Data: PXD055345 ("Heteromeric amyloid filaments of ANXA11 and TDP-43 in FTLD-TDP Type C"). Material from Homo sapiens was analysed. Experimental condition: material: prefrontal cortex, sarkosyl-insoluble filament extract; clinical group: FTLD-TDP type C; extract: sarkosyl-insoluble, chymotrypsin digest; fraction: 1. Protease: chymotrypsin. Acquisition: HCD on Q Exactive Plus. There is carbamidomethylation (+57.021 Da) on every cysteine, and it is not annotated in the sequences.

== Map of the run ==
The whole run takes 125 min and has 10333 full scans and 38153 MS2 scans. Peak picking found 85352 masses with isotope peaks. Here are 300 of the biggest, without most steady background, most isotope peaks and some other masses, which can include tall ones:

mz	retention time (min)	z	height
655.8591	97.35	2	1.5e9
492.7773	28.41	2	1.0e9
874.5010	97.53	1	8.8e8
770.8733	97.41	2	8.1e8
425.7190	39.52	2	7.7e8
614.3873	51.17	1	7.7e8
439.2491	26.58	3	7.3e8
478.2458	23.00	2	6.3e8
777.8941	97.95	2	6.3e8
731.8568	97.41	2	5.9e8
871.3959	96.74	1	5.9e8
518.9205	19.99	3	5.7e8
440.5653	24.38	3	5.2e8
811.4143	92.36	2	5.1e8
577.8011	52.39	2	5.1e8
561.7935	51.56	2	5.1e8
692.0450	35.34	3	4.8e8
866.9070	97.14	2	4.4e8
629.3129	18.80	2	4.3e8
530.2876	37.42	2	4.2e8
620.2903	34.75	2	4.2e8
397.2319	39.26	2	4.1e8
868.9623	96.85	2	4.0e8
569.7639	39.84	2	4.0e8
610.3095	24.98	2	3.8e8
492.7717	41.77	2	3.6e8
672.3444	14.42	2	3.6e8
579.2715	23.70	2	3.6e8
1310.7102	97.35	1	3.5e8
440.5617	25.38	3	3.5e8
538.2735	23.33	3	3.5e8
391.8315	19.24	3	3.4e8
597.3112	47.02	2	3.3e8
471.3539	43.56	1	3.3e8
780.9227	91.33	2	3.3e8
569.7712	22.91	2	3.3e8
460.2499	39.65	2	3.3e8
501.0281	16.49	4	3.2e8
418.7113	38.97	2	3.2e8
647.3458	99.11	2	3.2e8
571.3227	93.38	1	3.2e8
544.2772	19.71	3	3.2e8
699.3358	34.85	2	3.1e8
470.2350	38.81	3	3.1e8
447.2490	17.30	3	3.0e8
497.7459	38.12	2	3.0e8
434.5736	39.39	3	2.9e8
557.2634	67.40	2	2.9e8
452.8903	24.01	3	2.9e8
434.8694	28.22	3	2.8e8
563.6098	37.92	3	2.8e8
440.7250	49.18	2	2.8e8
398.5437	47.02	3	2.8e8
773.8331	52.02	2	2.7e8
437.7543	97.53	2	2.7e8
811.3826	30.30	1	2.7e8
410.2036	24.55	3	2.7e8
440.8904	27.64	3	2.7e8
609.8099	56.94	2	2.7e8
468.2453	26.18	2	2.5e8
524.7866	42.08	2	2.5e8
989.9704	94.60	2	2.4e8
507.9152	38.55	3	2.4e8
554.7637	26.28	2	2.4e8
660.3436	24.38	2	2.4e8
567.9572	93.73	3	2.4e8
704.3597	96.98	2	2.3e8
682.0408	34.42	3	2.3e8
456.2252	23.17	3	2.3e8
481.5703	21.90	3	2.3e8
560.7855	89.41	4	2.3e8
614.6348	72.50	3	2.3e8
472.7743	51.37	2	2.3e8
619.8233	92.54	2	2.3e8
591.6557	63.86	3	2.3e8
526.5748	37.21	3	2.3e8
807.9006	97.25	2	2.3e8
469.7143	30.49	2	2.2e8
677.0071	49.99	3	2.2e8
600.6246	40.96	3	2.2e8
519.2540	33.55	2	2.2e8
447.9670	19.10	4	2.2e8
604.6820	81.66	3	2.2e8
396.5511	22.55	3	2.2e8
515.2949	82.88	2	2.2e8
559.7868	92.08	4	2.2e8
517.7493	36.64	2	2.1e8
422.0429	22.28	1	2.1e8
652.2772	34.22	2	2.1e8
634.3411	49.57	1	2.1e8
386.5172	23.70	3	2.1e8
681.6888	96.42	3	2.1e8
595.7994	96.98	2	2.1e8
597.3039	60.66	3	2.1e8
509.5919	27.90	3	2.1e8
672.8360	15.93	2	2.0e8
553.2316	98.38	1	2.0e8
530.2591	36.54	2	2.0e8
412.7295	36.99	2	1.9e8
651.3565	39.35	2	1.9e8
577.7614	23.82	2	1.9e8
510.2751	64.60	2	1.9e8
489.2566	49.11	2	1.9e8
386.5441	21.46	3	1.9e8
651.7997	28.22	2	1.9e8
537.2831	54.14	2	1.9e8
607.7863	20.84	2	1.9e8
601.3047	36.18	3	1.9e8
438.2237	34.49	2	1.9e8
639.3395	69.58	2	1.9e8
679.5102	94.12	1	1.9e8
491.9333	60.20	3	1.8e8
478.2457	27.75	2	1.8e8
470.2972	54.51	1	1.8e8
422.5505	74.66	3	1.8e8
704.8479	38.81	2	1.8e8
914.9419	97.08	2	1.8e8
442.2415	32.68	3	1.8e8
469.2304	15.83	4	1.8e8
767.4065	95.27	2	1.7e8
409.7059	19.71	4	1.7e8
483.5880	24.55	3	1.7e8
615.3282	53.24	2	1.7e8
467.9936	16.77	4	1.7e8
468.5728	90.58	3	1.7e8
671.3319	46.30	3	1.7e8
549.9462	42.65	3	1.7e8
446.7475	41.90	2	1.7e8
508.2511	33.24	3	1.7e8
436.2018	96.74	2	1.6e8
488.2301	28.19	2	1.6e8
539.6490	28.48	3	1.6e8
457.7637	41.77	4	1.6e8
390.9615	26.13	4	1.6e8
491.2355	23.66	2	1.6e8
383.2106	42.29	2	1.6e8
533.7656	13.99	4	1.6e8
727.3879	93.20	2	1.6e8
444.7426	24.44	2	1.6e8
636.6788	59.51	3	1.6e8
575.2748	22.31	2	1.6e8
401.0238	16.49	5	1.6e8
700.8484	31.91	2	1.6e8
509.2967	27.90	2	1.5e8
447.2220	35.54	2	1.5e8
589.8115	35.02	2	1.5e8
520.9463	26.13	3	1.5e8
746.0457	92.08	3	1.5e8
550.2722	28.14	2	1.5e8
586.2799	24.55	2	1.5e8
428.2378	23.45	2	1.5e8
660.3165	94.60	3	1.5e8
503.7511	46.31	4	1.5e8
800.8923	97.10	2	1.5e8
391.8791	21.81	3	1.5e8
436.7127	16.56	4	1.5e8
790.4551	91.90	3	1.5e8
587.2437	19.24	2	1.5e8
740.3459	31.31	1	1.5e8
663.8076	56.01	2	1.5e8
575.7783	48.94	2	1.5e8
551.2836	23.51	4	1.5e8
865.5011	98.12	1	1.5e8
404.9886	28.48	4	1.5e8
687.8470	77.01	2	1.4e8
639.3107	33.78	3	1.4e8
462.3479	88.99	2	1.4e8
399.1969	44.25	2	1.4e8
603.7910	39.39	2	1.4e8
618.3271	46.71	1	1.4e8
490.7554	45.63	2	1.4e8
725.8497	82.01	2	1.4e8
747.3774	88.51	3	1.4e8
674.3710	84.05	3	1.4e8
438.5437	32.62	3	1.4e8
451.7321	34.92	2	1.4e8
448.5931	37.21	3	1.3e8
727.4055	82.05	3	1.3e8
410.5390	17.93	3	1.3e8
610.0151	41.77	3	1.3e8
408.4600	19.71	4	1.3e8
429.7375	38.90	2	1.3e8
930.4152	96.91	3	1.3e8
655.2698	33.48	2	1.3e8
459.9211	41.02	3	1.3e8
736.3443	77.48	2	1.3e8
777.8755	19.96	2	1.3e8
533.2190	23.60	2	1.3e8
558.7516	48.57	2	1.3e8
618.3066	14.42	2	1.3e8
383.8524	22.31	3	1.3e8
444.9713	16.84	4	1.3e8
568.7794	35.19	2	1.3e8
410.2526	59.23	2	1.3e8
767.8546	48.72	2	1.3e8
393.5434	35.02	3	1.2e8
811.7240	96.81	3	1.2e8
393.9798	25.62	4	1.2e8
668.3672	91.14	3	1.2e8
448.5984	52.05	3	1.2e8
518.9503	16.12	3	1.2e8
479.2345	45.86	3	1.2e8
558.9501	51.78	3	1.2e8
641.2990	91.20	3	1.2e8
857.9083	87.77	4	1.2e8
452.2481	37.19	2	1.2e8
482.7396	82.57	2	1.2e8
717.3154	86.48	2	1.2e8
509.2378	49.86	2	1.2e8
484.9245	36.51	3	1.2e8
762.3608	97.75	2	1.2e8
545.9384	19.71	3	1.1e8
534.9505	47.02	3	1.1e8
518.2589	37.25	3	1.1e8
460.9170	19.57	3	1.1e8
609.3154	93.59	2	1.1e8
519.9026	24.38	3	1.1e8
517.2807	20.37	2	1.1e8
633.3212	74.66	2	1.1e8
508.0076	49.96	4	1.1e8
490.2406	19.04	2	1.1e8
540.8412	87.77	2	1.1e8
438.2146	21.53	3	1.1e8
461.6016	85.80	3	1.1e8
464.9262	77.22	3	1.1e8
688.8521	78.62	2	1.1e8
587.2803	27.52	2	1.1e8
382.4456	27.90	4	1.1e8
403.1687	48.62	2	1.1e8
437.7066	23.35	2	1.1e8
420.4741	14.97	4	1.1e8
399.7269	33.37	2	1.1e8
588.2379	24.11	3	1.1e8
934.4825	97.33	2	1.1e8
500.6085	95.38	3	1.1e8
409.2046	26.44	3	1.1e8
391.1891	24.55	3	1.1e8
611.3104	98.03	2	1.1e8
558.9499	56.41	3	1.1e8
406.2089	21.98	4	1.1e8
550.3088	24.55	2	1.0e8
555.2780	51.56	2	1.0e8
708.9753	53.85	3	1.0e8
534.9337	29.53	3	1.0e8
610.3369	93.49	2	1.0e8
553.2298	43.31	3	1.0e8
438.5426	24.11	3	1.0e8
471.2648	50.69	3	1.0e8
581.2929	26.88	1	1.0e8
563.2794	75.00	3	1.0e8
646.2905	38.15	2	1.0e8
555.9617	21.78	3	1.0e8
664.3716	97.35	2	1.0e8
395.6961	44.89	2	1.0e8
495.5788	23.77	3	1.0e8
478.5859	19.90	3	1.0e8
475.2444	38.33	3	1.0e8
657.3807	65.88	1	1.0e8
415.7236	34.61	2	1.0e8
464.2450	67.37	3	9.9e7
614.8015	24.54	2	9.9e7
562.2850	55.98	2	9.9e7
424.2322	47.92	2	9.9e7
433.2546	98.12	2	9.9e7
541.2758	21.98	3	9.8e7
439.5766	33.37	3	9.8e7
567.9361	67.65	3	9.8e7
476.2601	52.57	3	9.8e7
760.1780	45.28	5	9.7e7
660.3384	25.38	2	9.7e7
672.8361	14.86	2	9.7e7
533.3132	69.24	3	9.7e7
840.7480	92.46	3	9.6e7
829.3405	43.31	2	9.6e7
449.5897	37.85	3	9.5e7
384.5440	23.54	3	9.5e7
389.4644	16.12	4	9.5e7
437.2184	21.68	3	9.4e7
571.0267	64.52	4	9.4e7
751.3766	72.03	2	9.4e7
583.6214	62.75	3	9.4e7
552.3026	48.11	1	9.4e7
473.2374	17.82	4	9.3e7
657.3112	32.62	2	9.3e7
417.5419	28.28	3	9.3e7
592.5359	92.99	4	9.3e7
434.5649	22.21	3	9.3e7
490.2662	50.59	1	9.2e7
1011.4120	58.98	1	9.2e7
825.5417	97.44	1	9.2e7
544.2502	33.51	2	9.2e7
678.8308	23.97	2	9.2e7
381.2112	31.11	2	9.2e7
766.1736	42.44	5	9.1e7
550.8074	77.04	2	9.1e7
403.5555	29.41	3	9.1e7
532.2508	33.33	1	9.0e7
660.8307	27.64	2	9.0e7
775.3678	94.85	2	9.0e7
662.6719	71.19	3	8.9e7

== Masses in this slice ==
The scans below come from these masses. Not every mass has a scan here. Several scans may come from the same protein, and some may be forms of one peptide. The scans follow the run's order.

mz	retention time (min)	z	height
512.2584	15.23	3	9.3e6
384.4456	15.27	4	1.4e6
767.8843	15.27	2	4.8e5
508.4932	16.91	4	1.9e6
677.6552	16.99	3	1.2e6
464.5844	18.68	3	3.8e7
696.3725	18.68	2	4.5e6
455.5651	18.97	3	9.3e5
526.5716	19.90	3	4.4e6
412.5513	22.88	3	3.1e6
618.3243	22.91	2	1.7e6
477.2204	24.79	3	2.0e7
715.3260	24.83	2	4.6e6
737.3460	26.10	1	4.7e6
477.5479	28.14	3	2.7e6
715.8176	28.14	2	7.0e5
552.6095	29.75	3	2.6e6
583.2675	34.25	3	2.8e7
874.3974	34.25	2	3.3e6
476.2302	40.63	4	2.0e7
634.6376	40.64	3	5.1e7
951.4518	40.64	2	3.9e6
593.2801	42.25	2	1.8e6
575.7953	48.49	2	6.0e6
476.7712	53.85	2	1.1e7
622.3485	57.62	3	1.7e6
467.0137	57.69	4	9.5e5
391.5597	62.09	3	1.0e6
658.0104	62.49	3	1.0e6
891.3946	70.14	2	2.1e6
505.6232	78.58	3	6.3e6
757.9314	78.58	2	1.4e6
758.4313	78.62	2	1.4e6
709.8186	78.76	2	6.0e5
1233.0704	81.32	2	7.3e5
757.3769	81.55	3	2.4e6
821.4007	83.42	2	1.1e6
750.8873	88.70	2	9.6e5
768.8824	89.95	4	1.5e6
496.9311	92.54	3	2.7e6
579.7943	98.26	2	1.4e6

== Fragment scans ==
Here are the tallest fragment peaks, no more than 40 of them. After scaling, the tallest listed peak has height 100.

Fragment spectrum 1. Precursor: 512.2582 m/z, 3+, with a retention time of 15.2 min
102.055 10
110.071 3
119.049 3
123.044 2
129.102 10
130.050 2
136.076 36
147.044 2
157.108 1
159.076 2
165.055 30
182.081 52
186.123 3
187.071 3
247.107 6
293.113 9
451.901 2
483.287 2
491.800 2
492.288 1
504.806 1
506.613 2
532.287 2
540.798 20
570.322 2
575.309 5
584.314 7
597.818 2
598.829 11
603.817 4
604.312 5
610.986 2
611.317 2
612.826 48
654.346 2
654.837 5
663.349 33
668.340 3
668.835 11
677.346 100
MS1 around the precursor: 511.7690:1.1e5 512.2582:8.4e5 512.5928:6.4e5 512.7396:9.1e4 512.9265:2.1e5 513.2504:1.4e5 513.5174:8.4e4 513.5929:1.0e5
Peak annotations: y1+ 182.08, b8++ 483.29, b9++ 540.80, b10++ 584.31, b11++ 612.83, b12++ 677.35, y2-H2O+ 293.11, b9-NH3++ 532.29, b10-H2O++ 575.31, b11-H2O++ 603.82, b11-NH3++ 604.31, b12-H2O++ 668.34, b12-NH3++ 668.84, internal GE-CO 159.08, internal GE 187.07, immonium E 102.06, immonium Y 136.08
Possible identities:
  RINKPRAEDSGEY | strong

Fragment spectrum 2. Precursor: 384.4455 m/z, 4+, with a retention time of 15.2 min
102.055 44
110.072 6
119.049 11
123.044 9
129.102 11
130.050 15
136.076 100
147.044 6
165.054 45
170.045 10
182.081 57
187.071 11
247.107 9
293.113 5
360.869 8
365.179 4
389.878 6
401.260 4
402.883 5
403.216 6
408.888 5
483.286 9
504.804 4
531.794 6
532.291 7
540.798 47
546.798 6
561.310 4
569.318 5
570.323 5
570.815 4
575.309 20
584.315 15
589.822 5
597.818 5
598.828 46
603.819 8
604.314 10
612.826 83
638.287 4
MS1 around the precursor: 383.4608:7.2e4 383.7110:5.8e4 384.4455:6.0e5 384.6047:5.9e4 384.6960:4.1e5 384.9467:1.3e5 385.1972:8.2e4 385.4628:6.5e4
Same neutral mass as scan 1, in a different charge state and at about the same time. Shared peaks include that scan's b8++, b9++, b10++, b11++ and y1+.
Peak annotations: y1+ 182.08, b8++ 483.29, b9++ 540.80, b9+++ 360.87, b10++ 584.32, b10+++ 389.88, b11++ 612.83, b11+++ 408.89, y2-H2O+ 293.11, b9-H2O++ 531.79, b9-NH3++ 532.29, b10-H2O++ 575.31, b11-H2O++ 603.82, b11-NH3++ 604.31, internal GE 187.07, immonium E 102.06, immonium Y 136.08
Possible identities:
  RINKPRAEDSGEY | strong

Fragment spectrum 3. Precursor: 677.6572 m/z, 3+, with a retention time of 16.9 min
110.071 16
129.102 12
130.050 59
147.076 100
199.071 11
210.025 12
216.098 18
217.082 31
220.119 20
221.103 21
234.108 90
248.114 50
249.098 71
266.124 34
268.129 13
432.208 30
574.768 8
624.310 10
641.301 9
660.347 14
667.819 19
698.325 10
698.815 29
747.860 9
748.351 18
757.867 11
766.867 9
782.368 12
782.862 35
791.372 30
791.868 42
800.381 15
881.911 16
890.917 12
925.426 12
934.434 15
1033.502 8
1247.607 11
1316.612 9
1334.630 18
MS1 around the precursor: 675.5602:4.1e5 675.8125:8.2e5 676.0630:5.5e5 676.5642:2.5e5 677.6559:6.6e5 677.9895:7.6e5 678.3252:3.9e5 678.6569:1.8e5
Peak annotations: y1+ 147.08, y2+ 234.11, y4+ 432.21, b2+ 266.12, b9+ 934.43, b15++ 800.38, y1-NH3+ 130.05, y2-H2O+ 216.10, y2-NH3+ 217.08, b2-H2O+ 248.11, b2-NH3+ 249.10, b12-NH3++ 641.30, b13-H2O++ 698.33, b13-NH3++ 698.82, b14-H2O++ 747.86, b14-NH3++ 748.35, b15-H2O++ 791.37, b15-NH3++ 791.87, b17-NH3++ 890.92, immonium H 110.07
Possible identities:
  QHPPKDSSGQHVDVSPTSQ | strong

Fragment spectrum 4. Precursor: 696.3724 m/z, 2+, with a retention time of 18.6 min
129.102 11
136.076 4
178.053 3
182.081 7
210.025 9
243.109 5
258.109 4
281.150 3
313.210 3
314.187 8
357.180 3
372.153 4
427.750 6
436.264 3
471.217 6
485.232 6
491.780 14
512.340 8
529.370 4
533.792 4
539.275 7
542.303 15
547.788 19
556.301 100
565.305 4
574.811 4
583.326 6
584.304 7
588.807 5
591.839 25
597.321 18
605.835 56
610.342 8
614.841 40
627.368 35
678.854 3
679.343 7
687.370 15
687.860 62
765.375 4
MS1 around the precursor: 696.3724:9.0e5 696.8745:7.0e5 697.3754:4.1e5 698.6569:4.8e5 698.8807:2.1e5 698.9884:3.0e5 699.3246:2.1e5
Peak annotations: y1+ 182.08, y2+ 281.15, y6+ 765.38, b2+ 313.21, b4+ 512.34, b5+ 627.37, b5++ 314.19, b7++ 427.75, b8++ 491.78, b9++ 556.30, b10++ 605.84, b5-NH3+ 610.34, b9-NH3++ 547.79, b10-NH3++ 597.32, precursor-H2O++ 687.37, precursor-NH3++ 687.86, internal NQ 243.11, internal QE 258.11, internal NQE 372.15, internal DINQ 471.22, internal INQE 485.23, immonium Y 136.08
Possible identities:
  RRAKDINQEVY | very strong

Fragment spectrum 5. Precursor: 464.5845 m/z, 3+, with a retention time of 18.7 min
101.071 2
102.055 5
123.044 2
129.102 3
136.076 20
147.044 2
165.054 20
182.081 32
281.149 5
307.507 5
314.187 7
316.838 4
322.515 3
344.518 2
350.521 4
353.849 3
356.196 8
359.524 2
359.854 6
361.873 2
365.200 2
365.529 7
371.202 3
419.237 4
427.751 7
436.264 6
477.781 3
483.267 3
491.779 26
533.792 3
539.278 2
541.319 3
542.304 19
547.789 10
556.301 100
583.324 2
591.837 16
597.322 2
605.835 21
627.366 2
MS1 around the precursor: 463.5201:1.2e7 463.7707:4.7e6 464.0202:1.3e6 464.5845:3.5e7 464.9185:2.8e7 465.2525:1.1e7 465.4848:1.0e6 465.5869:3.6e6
The same neutral mass as scan 4, at another charge and at about the same time. The peaks in common include scan 4's b5+, b5++, b7++, b8++, b9++, b10++, y1+ and y2+.
Peak annotations: y1+ 182.08, y2+ 281.15, b5+ 627.37, b5++ 314.19, b7++ 427.75, b8++ 491.78, b9++ 556.30, b10++ 605.84, b7-NH3++ 419.24, b8-NH3++ 483.27, b9-NH3++ 547.79, b10-NH3++ 597.32, immonium Q 101.07, immonium E 102.06, immonium Y 136.08
Possible identities:
  RRAKDINQEVY | very strong

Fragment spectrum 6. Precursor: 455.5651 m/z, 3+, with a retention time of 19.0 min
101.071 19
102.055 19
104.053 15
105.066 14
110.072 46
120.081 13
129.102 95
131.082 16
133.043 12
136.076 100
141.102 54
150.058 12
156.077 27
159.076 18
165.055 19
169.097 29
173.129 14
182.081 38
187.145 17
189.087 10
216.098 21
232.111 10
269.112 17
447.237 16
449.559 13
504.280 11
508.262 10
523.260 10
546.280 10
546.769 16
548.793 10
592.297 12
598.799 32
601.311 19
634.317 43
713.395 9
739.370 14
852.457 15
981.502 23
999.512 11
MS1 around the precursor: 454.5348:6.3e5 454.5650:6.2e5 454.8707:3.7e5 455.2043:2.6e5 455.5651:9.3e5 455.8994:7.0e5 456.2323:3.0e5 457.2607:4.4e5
Peak annotations: y1+ 182.08, y2+ 269.11, y6+ 739.37, y7+ 852.46, y8+ 981.50, y10++ 598.80, y11++ 634.32, b2+ 169.10, b10++ 548.79, y9-H2O++ 546.28, y9-NH3++ 546.77, a2+ 141.10, precursor-H2O+++ 449.56, internal AS-CO 131.08, internal AS 159.08, internal SQ 216.10, immonium Q 101.07, immonium E 102.06, immonium Y 136.08
Possible identities:
  PASQEIERGKSY | very strong

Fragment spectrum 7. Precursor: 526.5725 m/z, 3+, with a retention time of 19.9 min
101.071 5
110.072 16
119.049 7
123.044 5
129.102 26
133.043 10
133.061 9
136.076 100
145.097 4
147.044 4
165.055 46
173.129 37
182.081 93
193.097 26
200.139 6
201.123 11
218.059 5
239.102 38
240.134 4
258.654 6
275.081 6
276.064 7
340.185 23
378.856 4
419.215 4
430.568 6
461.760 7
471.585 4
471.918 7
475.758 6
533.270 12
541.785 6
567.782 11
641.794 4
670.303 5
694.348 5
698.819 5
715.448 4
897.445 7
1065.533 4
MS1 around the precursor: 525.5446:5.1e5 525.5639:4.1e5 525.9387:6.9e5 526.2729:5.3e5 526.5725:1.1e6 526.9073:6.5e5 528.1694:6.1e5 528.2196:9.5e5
Peak annotations: y1+ 182.08, y2+ 239.10, b2+ 201.12, b7++ 419.22, b8++ 475.76, b9+ 1065.53, b9++ 533.27, b11++ 641.79, b12++ 670.30, b13++ 698.82, a2+ 173.13, internal CG 218.06, internal CGG 275.08, internal DC 276.06, immonium Q 101.07, immonium H 110.07, immonium C(cam) 133.04, immonium Y 136.08
Possible identities:
  TVKHEQNIDCGGGY | very strong

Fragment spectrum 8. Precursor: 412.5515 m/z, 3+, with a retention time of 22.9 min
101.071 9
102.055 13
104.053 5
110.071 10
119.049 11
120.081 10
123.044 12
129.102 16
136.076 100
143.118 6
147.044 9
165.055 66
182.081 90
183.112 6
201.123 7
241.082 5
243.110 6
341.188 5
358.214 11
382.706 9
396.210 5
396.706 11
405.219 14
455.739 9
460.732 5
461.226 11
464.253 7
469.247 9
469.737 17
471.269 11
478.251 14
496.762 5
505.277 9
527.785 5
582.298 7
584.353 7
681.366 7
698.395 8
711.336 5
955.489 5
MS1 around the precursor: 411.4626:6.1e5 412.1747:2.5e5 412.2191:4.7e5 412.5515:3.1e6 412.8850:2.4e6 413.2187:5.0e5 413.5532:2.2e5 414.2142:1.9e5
Against scan 4, this peptide measures about 156.10 Da lighter. The peaks in common include that scan's y1+. Moved by the same mass, divided by the ion's charge: that scan's b5+ to 471.27 (b4+ here), b9++ to 478.25 (b8++ here), b10++ to 527.79 (b9++ here).
Peak annotations: y1+ 182.08, b4+ 471.27, b5+ 584.35, b6+ 698.40, b8+ 955.49, b8++ 478.25, b9++ 527.79, b6-NH3+ 681.37, b6-NH3++ 341.19, b7-NH3++ 405.22, b8-H2O++ 469.25, b8-NH3++ 469.74, internal NQ 243.11, immonium Q 101.07, immonium E 102.06, immonium Y 136.08
Possible identities:
  RAKDINQEVY | very strong

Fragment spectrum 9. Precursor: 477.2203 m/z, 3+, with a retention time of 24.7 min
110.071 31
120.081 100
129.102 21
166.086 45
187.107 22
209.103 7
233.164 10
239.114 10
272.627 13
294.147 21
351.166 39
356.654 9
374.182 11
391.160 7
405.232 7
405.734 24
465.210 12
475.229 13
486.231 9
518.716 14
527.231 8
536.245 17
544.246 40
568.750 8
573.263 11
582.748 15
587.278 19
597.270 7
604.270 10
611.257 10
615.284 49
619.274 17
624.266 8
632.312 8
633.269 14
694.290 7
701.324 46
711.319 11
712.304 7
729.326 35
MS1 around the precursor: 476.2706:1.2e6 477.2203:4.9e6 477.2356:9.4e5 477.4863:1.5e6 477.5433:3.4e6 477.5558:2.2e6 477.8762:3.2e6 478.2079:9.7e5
Peak annotations: y1+ 166.09, y3+ 374.18, y4+ 475.23, y5+ 604.27, y6+ 701.32, y6++ 351.17, b5+ 544.25, b5++ 272.63, b6+ 615.28, b7+ 729.33, b11++ 597.27, b7-H2O+ 711.32, b7-NH3+ 712.30, b7-NH3++ 356.65, internal HA 209.10, internal TH 239.11, internal PETH 465.21, internal PETHA 536.25, immonium H 110.07, immonium F 120.08
Possible identities:
  TGRNDANPETHAF | very strong

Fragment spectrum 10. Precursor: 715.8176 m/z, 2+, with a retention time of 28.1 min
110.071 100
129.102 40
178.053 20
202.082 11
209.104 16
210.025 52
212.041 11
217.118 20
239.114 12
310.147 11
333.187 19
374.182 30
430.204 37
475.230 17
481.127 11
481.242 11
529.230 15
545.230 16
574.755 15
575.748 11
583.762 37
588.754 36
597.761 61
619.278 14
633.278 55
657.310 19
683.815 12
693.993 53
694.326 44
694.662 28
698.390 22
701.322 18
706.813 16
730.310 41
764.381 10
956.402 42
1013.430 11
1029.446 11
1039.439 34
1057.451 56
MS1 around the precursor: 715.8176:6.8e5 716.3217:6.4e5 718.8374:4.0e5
Relative to scan 9, the neutral mass is about 0.98 Da heavier. Shared peaks include scan 9's y3+, y4+ and y6+. Shifted by that mass, divided by the ion's charge: scan 9's b5+ to 545.23, b7+ to 730.31, b11++ to 597.76.
Peak annotations: y3+ 374.18, y4+ 475.23, y6+ 701.32, b4+ 430.20, b5+ 545.23, b7+ 730.31, b9+ 956.40, b10+ 1057.45, b10++ 529.23, b11++ 597.76, b12++ 633.28, b10-H2O+ 1039.44, b11-H2O++ 588.75, precursor-H2O++ 706.81, internal HA 209.10, internal TH 239.11, immonium H 110.07
Possible identities:
  TGRN(deam)DANPETHAF | strong

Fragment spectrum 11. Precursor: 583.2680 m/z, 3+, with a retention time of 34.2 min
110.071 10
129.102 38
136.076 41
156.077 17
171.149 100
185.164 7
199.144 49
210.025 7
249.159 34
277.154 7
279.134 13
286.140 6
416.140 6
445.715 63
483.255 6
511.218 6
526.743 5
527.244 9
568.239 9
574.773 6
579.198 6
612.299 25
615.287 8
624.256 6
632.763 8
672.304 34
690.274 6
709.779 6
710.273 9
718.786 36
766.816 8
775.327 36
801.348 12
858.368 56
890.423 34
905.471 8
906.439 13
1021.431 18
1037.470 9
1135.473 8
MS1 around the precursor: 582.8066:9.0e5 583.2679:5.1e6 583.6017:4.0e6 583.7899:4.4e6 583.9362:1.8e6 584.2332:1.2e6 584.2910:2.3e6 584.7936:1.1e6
Peak annotations: y1+ 156.08, y5+ 615.29, y6+ 672.30, y7+ 801.35, y8+ 858.37, y9+ 1021.43, y9++ 511.22, y10+ 1135.47, y10++ 568.24, y11++ 632.76, y12++ 690.27, y13++ 718.79, y14++ 775.33, b2+ 199.14, b8+ 890.42, y13-H2O++ 709.78, y13-NH3++ 710.27, y14-NH3++ 766.82, a2+ 171.15, internal IGD 286.14, internal GDEN 416.14, immonium H 110.07, immonium Y 136.08
Possible identities:
  VVIGDENYGEGSSREH | very strong

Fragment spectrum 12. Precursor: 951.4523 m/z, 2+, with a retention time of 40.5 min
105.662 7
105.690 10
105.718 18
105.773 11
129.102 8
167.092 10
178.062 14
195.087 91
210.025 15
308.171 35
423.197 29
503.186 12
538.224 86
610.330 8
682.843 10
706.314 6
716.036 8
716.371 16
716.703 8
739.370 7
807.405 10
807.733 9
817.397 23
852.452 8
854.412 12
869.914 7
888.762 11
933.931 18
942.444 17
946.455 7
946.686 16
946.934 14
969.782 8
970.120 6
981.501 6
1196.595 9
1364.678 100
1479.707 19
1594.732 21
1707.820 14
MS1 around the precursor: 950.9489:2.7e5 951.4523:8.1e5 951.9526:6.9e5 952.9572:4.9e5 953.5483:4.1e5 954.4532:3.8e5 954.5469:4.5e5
Compared with scan 6, the neutral mass is about 537.22 Da heavier. Shared peaks include scan 6's y6+, y7+ and y8+. Shifted by that mass, divided by the ion's charge: scan 6's b2+ to 706.31 (b7+ here), b10++ to 817.40 (b15++ here).
Peak annotations: y5+ 610.33, y6+ 739.37, y7+ 852.45, y8+ 981.50, y10+ 1196.60, y12+ 1364.68, y12++ 682.84, y13+ 1479.71, y14+ 1594.73, y15+ 1707.82, y15++ 854.41, b2+ 195.09, b3+ 308.17, b4+ 423.20, b5+ 538.22, b7+ 706.31, b15++ 817.40, a2+ 167.09, precursor-H2O++ 942.44
Possible identities:
  GHLDDPASQEIERGKSY | very strong

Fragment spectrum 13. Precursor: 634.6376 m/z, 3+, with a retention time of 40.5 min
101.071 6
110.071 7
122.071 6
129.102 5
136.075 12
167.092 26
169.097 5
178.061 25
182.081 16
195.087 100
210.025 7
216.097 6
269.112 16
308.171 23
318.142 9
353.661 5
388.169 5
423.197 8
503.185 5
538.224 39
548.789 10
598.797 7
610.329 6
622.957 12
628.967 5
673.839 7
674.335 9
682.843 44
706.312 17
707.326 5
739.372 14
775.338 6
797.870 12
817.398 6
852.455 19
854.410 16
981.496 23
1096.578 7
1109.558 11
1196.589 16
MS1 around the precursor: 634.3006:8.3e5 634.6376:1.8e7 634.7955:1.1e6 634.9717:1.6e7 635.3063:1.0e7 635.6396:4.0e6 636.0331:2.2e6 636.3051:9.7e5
Same neutral mass as scan 12, in a different charge state and at about the same time. The peaks in common include scan 12's b15++, y5+, y6+, y7+, y8+, y10+, y12++ and y15++.
Peak annotations: y1+ 182.08, y2+ 269.11, y5+ 610.33, y6+ 739.37, y7+ 852.46, y8+ 981.50, y9+ 1109.56, y10+ 1196.59, y10++ 598.80, y12++ 682.84, y14++ 797.87, y15++ 854.41, b2+ 195.09, b3+ 308.17, b4+ 423.20, b5+ 538.22, b6++ 318.14, b7+ 706.31, b7++ 353.66, b15++ 817.40, y12-H2O++ 673.84, y12-NH3++ 674.34, b8-H2O+ 775.34, b8-H2O++ 388.17, a2+ 167.09, internal PA 169.10, internal SQ 216.10, immonium Q 101.07, immonium H 110.07, immonium Y 136.08
Possible identities:
  GHLDDPASQEIERGKSY | very strong

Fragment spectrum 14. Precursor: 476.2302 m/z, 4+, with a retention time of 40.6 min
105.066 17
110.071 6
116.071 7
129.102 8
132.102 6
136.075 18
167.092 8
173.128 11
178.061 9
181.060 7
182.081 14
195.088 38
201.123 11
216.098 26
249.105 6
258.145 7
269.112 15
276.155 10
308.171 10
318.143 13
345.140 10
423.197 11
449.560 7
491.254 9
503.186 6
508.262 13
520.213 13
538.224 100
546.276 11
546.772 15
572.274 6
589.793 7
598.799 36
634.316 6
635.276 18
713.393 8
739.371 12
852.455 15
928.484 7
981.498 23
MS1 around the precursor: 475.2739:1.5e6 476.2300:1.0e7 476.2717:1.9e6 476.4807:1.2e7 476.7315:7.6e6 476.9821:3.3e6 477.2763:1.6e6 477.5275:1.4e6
Same neutral mass as scan 13, in a different charge state and at about the same time. Shared peaks include that scan's b5+, b6++, y1+, y2+, y6+, y7+, y8+ and y10++.
Peak annotations: y1+ 182.08, y2+ 269.11, y6+ 739.37, y7+ 852.46, y8+ 981.50, y8++ 491.25, y10++ 598.80, y11++ 634.32, b2+ 195.09, b3+ 308.17, b4+ 423.20, b5+ 538.22, b6+ 635.28, b6++ 318.14, y9-H2O++ 546.28, y9-NH3++ 546.77, y10-H2O++ 589.79, b5-H2O+ 520.21, a2+ 167.09, internal SQ 216.10, internal SQE 345.14, immonium H 110.07, immonium Y 136.08
Possible identities:
  GHLDDPASQEIERGKSY | very strong

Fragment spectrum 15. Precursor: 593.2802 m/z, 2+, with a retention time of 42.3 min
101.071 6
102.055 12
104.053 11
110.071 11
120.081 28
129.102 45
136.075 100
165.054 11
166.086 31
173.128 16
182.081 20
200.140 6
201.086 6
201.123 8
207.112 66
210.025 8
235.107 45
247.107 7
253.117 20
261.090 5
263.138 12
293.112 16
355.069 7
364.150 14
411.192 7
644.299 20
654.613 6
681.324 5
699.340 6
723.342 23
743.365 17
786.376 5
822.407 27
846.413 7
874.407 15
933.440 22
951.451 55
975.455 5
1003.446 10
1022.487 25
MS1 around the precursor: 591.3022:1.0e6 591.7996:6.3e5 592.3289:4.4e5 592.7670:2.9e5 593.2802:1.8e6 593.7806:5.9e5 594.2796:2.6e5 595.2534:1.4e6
Peak annotations: y1+ 166.09, y2+ 253.12, y6+ 723.34, y7+ 822.41, y8+ 951.45, y9+ 1022.49, b2+ 235.11, b3+ 364.15, b8+ 933.44, b9-NH3+ 1003.45, a2+ 207.11, internal AE 201.09, immonium E 102.06, immonium F 120.08, immonium Y 136.08
Possible identities:
  YAEVNRAESF | very strong

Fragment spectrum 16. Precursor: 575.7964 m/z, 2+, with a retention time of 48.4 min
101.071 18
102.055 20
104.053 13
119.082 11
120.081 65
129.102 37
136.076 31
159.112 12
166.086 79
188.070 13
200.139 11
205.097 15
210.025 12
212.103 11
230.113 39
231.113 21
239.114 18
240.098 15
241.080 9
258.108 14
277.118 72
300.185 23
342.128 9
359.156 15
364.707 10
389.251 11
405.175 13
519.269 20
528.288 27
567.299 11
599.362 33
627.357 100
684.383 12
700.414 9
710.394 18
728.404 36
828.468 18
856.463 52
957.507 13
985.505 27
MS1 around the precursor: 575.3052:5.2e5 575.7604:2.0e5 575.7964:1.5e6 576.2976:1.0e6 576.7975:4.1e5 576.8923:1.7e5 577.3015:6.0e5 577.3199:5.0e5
Peak annotations: y1+ 166.09, b5+ 528.29, b6+ 627.36, b7+ 728.40, b7++ 364.71, b8+ 856.46, b9+ 985.51, y2-H2O+ 277.12, y3-H2O+ 405.18, b7-H2O+ 710.39, a2+ 159.11, a6+ 599.36, a7+ 700.41, a8+ 828.47, a9+ 957.51, internal TQ-H2O 212.10, internal TQ 230.11, internal QE-H2O 240.10, internal QE 258.11, internal TQE 359.16, immonium Q 101.07, immonium E 102.06, immonium F 120.08
Possible identities:
  SVRNAVTQEF | very strong

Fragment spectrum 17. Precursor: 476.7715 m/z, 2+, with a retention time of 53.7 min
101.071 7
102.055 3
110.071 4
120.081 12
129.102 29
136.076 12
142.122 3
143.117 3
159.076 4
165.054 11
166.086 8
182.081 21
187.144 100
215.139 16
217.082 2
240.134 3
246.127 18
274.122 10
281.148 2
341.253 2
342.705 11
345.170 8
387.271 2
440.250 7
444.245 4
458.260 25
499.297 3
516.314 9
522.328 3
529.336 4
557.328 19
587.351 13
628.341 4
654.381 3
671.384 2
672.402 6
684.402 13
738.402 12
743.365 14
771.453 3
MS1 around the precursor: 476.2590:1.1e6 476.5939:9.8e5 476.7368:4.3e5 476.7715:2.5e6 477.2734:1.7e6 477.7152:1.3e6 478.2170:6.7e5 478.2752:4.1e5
Peak annotations: y1+ 182.08, y2+ 281.15, y4+ 522.33, y6+ 738.40, b2+ 215.14, b7+ 771.45, b6-H2O+ 654.38, a2+ 187.14, internal SE 217.08, internal KIV 341.25, internal LSEK 458.26, immonium E 102.06, immonium Y 136.08
Possible identities:
  TLSEKIVY | very strong
Probable second peptide in the scan: AGRLTEDPAERVL (3+, m/z 476.26): y3+ 387.27, b5+ 499.30, y4+ 516.31, y5+ 587.35, b6+ 628.34, y6+ 684.40, b7+ 743.37

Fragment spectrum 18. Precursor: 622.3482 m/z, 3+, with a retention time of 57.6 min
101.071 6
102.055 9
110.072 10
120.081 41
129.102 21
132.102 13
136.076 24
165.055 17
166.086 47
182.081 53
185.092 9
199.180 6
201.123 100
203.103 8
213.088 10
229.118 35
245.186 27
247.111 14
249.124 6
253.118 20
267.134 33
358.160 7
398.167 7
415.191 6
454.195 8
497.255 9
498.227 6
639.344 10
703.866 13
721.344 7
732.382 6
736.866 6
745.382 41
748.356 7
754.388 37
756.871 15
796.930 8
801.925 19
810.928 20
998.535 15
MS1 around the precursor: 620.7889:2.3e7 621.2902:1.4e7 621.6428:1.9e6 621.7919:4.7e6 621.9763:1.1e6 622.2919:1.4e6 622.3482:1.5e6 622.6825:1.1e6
Peak annotations: y1+ 132.10, y2+ 245.19, b11++ 639.34, b12++ 703.87, b13++ 754.39, b14++ 810.93, b13-H2O++ 745.38, b14-H2O++ 801.93, internal PNGTQ 498.23, immonium Q 101.07, immonium E 102.06, immonium H 110.07
Possible identities:
  KCIIKHPNGTQETILL | strong

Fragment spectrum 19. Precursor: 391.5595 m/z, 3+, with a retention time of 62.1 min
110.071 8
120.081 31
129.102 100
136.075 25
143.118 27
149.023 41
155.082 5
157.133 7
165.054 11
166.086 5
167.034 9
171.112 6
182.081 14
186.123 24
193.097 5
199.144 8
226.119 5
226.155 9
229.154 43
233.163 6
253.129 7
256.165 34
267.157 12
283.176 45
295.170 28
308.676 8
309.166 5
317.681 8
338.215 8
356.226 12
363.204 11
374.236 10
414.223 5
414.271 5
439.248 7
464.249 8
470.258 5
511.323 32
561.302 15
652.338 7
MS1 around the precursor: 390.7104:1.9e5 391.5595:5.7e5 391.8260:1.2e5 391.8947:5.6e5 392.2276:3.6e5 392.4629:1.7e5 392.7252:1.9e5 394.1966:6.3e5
Peak annotations: y2+ 229.15, y4+ 414.27, y5+ 511.32, y5++ 256.17, b2+ 171.11, b5+ 561.30, b9-NH3++ 464.25, a2+ 143.12, internal PGK 283.18, immonium F 120.08
Possible identities:
  GLKDFTPGKPL | very strong

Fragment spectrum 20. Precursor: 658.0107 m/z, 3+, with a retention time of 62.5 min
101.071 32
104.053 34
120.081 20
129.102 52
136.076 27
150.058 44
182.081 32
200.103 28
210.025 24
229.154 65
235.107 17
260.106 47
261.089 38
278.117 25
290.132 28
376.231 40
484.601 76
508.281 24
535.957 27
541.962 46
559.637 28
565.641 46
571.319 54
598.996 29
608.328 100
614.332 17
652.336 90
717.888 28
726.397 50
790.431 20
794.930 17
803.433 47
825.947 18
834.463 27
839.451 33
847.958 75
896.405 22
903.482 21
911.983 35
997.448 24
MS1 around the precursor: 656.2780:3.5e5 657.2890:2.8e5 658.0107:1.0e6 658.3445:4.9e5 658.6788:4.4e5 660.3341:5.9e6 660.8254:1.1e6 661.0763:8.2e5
Peak annotations: y1+ 150.06, y2+ 278.12, b6++ 376.23, b12++ 726.40, b15++ 847.96, b16++ 911.98, y2-H2O+ 260.11, y2-NH3+ 261.09, b12-NH3++ 717.89, b14-H2O++ 803.43, b15-NH3++ 839.45, b16-NH3++ 903.48, precursor-NH3+++ 652.34, immonium Q 101.07, immonium M 104.05
Possible identities:
  LRLRPDRVAMQDATAQM | strong

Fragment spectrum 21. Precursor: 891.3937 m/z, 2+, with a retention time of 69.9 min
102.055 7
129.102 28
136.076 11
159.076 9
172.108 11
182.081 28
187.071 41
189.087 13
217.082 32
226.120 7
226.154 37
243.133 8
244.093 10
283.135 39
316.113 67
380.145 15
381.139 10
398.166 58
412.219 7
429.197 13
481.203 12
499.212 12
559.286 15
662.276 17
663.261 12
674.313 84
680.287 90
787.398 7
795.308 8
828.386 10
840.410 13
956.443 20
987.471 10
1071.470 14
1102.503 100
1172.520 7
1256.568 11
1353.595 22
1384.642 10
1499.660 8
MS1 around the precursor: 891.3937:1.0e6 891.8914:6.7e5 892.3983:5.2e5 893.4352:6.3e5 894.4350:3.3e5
Peak annotations: y1+ 182.08, y6+ 680.29, y7+ 795.31, y12+ 1353.60, b2+ 187.07, b3+ 316.11, b4+ 429.20, b8+ 840.41, b9+ 987.47, b10+ 1102.50, b12+ 1256.57, b13+ 1384.64, b14+ 1499.66, y3-H2O+ 380.15, y6-H2O+ 662.28, y6-NH3+ 663.26, a2+ 159.08, internal DT-CO 189.09, internal DT 217.08, internal PK 226.15, internal EL 243.13, internal QD 244.09, internal DPGQ 398.17, internal PKGE 412.22, internal PGQDT 499.21, internal PKGEF 559.29, internal PKGEFD 674.31, immonium E 102.06, immonium Y 136.08
Possible identities:
  ADELPKGEFDPGQDTY | very strong

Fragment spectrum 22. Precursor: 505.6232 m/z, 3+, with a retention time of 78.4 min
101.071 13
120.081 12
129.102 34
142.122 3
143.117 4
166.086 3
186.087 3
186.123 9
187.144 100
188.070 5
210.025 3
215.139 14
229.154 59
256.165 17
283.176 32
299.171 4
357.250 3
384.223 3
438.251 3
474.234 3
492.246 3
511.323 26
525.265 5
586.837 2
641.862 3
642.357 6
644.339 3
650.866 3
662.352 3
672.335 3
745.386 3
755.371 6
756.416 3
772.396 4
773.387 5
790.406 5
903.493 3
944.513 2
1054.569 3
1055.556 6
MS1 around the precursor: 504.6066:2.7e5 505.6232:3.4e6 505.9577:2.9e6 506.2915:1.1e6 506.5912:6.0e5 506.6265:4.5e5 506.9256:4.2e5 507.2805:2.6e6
Against scan 19, the neutral mass is about 342.19 Da heavier. Recurring here: scan 19's y2+, y5+ and y5++. Moved by the same mass: scan 19's b5+ to 903.49 (b8+ here).
Peak annotations: y2+ 229.15, y3+ 357.25, y5+ 511.32, y5++ 256.17, y11++ 586.84, y12++ 650.87, b2+ 215.14, b8+ 903.49, y12-H2O++ 641.86, y12-NH3++ 642.36, a2+ 187.14, internal QG 186.09, internal GK 186.12, internal PGK 283.18, internal IQG 299.17, internal TPGK 384.22, internal KDFT 492.25, immonium Q 101.07, immonium F 120.08
Possible identities:
  TIQGLKDFTPGKPL | very strong

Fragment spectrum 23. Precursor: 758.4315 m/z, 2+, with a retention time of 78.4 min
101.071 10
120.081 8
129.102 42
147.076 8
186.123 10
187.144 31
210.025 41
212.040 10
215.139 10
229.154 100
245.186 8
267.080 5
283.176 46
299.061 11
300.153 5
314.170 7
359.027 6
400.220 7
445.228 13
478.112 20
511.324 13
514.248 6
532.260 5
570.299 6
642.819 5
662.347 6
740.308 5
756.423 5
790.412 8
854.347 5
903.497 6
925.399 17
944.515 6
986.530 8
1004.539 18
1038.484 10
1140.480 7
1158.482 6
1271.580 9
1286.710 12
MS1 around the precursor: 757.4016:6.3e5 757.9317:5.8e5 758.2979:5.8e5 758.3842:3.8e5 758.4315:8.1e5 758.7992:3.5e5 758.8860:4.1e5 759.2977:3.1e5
Peak annotations: y2+ 229.15, y5+ 511.32, b2+ 215.14, b4+ 400.22, b7+ 756.42, b8+ 903.50, b9+ 1004.54, b12+ 1286.71, b9-H2O+ 986.53, a2+ 187.14, internal PGK 283.18, immonium Q 101.07, immonium F 120.08
Possible identities:
  TIQGLKDFTPGKPL as its M+1 isotope | strong

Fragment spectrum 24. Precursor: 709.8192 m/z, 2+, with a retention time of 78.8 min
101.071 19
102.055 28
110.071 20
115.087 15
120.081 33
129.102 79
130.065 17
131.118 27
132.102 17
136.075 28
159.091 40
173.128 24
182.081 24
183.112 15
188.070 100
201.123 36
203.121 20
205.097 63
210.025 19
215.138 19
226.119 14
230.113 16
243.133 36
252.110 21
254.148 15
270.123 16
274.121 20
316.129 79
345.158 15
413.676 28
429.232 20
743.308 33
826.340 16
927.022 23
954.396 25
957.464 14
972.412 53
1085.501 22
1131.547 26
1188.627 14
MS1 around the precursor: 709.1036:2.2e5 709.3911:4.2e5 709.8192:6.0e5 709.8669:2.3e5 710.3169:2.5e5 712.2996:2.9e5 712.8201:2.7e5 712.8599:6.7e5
Peak annotations: y1+ 205.10, b2+ 252.11, b6+ 743.31, b8+ 972.41, b9+ 1085.50, y2-H2O+ 316.13, b7-H2O+ 826.34, b7-H2O++ 413.68, b8-H2O+ 954.40, immonium Q 101.07, immonium E 102.06, immonium H 110.07, immonium F 120.08, immonium W 159.09
Possible identities:
  NHTFNETQIEW | very strong

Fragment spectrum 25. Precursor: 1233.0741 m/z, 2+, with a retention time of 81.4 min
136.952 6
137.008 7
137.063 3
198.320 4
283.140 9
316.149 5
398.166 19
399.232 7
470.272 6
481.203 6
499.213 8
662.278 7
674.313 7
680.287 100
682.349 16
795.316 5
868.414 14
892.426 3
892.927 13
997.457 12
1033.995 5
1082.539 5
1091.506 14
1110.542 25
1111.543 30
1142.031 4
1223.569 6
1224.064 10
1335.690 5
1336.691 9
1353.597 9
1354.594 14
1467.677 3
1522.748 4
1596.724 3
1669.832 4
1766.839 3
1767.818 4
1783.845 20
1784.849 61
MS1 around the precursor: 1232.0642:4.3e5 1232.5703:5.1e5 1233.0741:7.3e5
Peak annotations: y6+ 680.29, y7+ 795.32, y12+ 1353.60, b3+ 399.23, b4+ 470.27, b6+ 682.35, b8+ 868.41, b9+ 997.46, b10+ 1110.54, b12+ 1335.69, b16+ 1783.85, b16++ 892.43, y6-H2O+ 662.28, a10+ 1082.54, internal PGQ 283.14, internal DPGQ 398.17, internal PGQDT 499.21, internal PKGEFD 674.31, b16++ iso1 892.93, b10+ iso1 1111.54, b12+ iso1 1336.69, y12+ iso1 1354.59, b16+ iso1 1784.85
Possible identities:
  RLEAPDADELPKGEFDPGQDTY as its M+2 isotope | strong

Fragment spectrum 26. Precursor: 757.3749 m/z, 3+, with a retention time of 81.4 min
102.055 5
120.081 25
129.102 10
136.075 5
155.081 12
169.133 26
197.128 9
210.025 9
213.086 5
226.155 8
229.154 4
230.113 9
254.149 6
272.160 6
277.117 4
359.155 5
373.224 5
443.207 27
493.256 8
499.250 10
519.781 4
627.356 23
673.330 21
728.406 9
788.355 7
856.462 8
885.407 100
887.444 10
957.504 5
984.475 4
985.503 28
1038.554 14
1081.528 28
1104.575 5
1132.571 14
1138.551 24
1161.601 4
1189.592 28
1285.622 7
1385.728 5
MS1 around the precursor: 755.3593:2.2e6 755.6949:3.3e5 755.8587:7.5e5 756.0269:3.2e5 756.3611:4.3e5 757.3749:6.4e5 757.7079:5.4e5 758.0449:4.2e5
Compared with scan 16, the neutral mass is about 1119.52 Da heavier. The peaks in common include scan 16's b6+, b7+, b8+ and b9+. Shifted by that mass: that scan's y1+ to 1285.62 (y11+ here).
Peak annotations: y5+ 673.33, y6+ 788.36, y7+ 885.41, y7++ 443.21, y8+ 984.48, y9+ 1081.53, y10+ 1138.55, y11+ 1285.62, b6+ 627.36, b7+ 728.41, b8+ 856.46, b9+ 985.50, b9++ 493.26, b10+ 1132.57, b11+ 1189.59, a9+ 957.50, a10+ 1104.58, a11+ 1161.60, internal GP 155.08, internal PV-CO 169.13, internal PV 197.13, internal PD 213.09, internal TQ 230.11, internal GPV 254.15, internal AVT 272.16, internal EF 277.12, internal TQE 359.16, immonium E 102.06, immonium F 120.08, immonium Y 136.08
Possible identities:
  SVRNAVTQEFGPVPDTARYY | very strong

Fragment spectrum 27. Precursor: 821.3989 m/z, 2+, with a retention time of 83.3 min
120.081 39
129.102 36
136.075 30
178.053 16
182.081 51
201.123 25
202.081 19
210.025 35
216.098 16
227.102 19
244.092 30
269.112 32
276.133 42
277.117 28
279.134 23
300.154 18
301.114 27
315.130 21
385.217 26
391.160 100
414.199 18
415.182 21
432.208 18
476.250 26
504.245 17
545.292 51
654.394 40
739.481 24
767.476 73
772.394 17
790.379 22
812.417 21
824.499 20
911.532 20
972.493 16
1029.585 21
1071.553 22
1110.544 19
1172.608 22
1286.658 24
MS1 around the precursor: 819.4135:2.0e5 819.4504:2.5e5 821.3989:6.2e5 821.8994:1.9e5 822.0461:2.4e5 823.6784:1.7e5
Peak annotations: y1+ 182.08, y2+ 269.11, b3+ 385.22, b6+ 654.39, b7+ 767.48, b8+ 824.50, b9+ 911.53, b10+ 1071.55, b11+ 1172.61, b12+ 1286.66, a2+ 201.12, a7+ 739.48, immonium Y 136.08
Possible identities:
  DIRVGLIGSCTNSSY | very strong

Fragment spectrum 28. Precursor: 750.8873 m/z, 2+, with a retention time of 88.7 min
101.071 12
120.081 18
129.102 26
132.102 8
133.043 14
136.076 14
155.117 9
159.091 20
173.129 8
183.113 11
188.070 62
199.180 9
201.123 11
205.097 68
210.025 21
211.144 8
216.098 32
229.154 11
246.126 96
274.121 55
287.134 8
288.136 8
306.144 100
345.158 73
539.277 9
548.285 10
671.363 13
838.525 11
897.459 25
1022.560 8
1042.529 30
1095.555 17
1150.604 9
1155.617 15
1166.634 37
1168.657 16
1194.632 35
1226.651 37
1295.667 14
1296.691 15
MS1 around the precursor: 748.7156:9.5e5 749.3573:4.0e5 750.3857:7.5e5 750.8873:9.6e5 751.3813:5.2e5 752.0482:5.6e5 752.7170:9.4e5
Peak annotations: y1+ 205.10, y2+ 306.14, y9+ 1042.53, y10+ 1155.62, y11+ 1226.65, b2+ 274.12, b3+ 345.16, b6+ 671.36, b8+ 897.46, b10+ 1095.56, b10++ 548.29, b11+ 1194.63, b12+ 1295.67, y2-H2O+ 288.14, b10-H2O++ 539.28, a1+ 133.04, a2+ 246.13, a11+ 1166.63, internal TV-CO 173.13, internal TV-H2O 183.11, internal TV 201.12, immonium W 159.09
Possible identities:
  CLAIGRPEPTVTW as its M+1 isotope | very strong

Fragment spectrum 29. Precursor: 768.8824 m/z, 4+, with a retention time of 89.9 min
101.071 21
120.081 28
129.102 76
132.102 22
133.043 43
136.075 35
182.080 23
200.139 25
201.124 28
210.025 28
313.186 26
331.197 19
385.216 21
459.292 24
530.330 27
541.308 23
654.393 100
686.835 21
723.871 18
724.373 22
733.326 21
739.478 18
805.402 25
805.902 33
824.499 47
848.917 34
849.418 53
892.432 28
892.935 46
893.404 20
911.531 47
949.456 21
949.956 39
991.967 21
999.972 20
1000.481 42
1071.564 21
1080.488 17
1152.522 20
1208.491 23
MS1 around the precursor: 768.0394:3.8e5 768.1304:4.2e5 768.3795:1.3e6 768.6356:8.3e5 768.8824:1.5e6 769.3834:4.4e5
Peak annotations: y1+ 132.10, y3+ 331.20, y4+ 459.29, y5+ 530.33, y14++ 723.87, y15++ 805.40, y16++ 848.92, y17++ 892.43, y18++ 949.46, y19++ 999.97, b3+ 385.22, b5+ 541.31, b6+ 654.39, b8+ 824.50, b9+ 911.53, b10+ 1071.56, y3-H2O+ 313.19, a2+ 201.12, internal AK 200.14, immonium Q 101.07, immonium C(cam) 133.04, immonium Y 136.08, y14++ iso1 724.37, y15++ iso1 805.90, y16++ iso1 849.42, y17++ iso1 892.94, y18++ iso1 949.96, y19++ iso1 1000.48
Possible identities:
  DIRVGLIGSCTNSSYEDMGRSAAVAKQAL as its M+3 isotope | weak
  DIRVGLIGSCTN(deam)SSYEDMGRSAAVAKQAL as its M+2 isotope | weak
Either deamidation, or the instrument picked a heavier isotope.

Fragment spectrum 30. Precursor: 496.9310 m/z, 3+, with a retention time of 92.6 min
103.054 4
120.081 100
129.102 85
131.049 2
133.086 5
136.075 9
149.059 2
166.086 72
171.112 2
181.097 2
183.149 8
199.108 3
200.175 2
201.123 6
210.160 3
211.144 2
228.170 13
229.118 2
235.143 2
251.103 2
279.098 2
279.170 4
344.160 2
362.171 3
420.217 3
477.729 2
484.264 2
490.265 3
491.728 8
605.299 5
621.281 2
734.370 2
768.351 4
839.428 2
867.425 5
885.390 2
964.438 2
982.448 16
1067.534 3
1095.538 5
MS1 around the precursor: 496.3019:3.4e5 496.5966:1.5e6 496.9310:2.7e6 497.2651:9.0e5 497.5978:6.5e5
Peak annotations: nothing assigned
Possible identities: unassigned

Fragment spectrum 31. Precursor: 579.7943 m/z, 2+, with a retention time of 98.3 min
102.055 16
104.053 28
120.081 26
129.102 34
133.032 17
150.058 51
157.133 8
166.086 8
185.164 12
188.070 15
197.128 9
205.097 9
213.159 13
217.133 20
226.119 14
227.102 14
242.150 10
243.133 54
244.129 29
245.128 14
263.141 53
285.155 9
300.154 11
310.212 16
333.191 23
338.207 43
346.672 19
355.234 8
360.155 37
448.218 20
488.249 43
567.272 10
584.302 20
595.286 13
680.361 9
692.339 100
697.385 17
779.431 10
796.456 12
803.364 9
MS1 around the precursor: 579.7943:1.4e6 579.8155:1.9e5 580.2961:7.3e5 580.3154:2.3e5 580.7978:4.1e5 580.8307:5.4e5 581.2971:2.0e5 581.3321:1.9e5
Peak annotations: y1+ 205.10, y2+ 333.19, y3+ 448.22, y4+ 595.29, y5+ 692.34, y5++ 346.67, b3+ 338.21, y6-H2O+ 803.36, a2+ 197.13, a3+ 310.21, internal PFD 360.16, internal PFDK 488.25, immonium E 102.06, immonium F 120.08
Possible identities:
  (pyro)-QLLEPFDKW | very strong

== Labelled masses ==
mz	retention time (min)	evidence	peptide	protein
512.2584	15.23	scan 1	RINKPRAEDSGEY	NPTN
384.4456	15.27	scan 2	RINKPRAEDSGEY	NPTN
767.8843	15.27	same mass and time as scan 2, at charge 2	RINKPRAEDSGEY	NPTN
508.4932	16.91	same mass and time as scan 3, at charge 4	QHPPKDSSGQHVDVSPTSQ	ACO2
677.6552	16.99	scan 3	QHPPKDSSGQHVDVSPTSQ	ACO2
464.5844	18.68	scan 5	RRAKDINQEVY	ACO2
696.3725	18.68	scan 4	RRAKDINQEVY	ACO2
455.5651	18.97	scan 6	PASQEIERGKSY	ACO2
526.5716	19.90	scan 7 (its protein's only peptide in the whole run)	TVKHEQNIDCGGGY	CALR (rests on one peptide)
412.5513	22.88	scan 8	RAKDINQEVY	ACO2
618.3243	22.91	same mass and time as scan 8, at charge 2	RAKDINQEVY	ACO2
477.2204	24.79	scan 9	TGRNDANPETHAF	ACO2
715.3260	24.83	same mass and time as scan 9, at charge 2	TGRNDANPETHAF	ACO2
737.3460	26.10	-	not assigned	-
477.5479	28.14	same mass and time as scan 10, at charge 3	TGRN(deam)DANPETHAF	ACO2
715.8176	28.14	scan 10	TGRN(deam)DANPETHAF	ACO2
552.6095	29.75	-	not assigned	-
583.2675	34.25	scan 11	VVIGDENYGEGSSREH	ACO2
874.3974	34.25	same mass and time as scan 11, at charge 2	VVIGDENYGEGSSREH	ACO2
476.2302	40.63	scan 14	GHLDDPASQEIERGKSY	ACO2
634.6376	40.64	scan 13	GHLDDPASQEIERGKSY	ACO2
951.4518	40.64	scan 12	GHLDDPASQEIERGKSY	ACO2
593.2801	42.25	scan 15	YAEVNRAESF	NPTN
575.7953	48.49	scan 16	SVRNAVTQEF	ACO2
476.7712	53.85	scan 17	TLSEKIVY	ACO2
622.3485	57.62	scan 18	KCIIKHPNGTQETILL	ACO2
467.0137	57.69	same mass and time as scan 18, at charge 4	KCIIKHPNGTQETILL	ACO2
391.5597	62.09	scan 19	GLKDFTPGKPL	ACO2
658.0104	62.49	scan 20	LRLRPDRVAMQDATAQM	ACO2
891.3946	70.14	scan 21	ADELPKGEFDPGQDTY	ACO2
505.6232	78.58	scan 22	TIQGLKDFTPGKPL	ACO2
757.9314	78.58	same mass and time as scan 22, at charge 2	TIQGLKDFTPGKPL	ACO2
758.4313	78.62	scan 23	TIQGLKDFTPGKPL as its M+1 isotope	ACO2
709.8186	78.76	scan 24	NHTFNETQIEW	ACO2
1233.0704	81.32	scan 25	RLEAPDADELPKGEFDPGQDTY as its M+2 isotope	ACO2
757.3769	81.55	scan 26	SVRNAVTQEFGPVPDTARYY	ACO2
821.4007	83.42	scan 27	DIRVGLIGSCTNSSY	ACO2
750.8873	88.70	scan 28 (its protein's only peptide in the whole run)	CLAIGRPEPTVTW as its M+1 isotope	OPCML (rests on one peptide)
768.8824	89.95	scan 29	DIRVGLIGSCTNSSYEDMGRSAAVAKQAL as its M+3 isotope (uncertain)	ACO2
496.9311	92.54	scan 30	not assigned	-
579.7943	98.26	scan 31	(pyro)-QLLEPFDKW	ACO2

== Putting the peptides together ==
- Scans 1, 2 and 15: 2 peptides of Neuroplastin (NPTN, Q9Y639). These scans cover residues 66-75 and 204-216 of its 398 residues.
- Scans 3, 4, 5, 6, 8, 9, 10, 11, 12, 13, 14, 16, 17, 18, 19, 20, 21, 22, 23, 24, 25, 26, 27, 29 and 31: 20 peptides of Aconitate hydratase, mitochondrial (ACO2, Q99798). These scans cover residues 64-105, 141-151, 376-404, 477-489, 523-563, 566-574, 631-650, 658-673 and 725-765 of its 780 residues.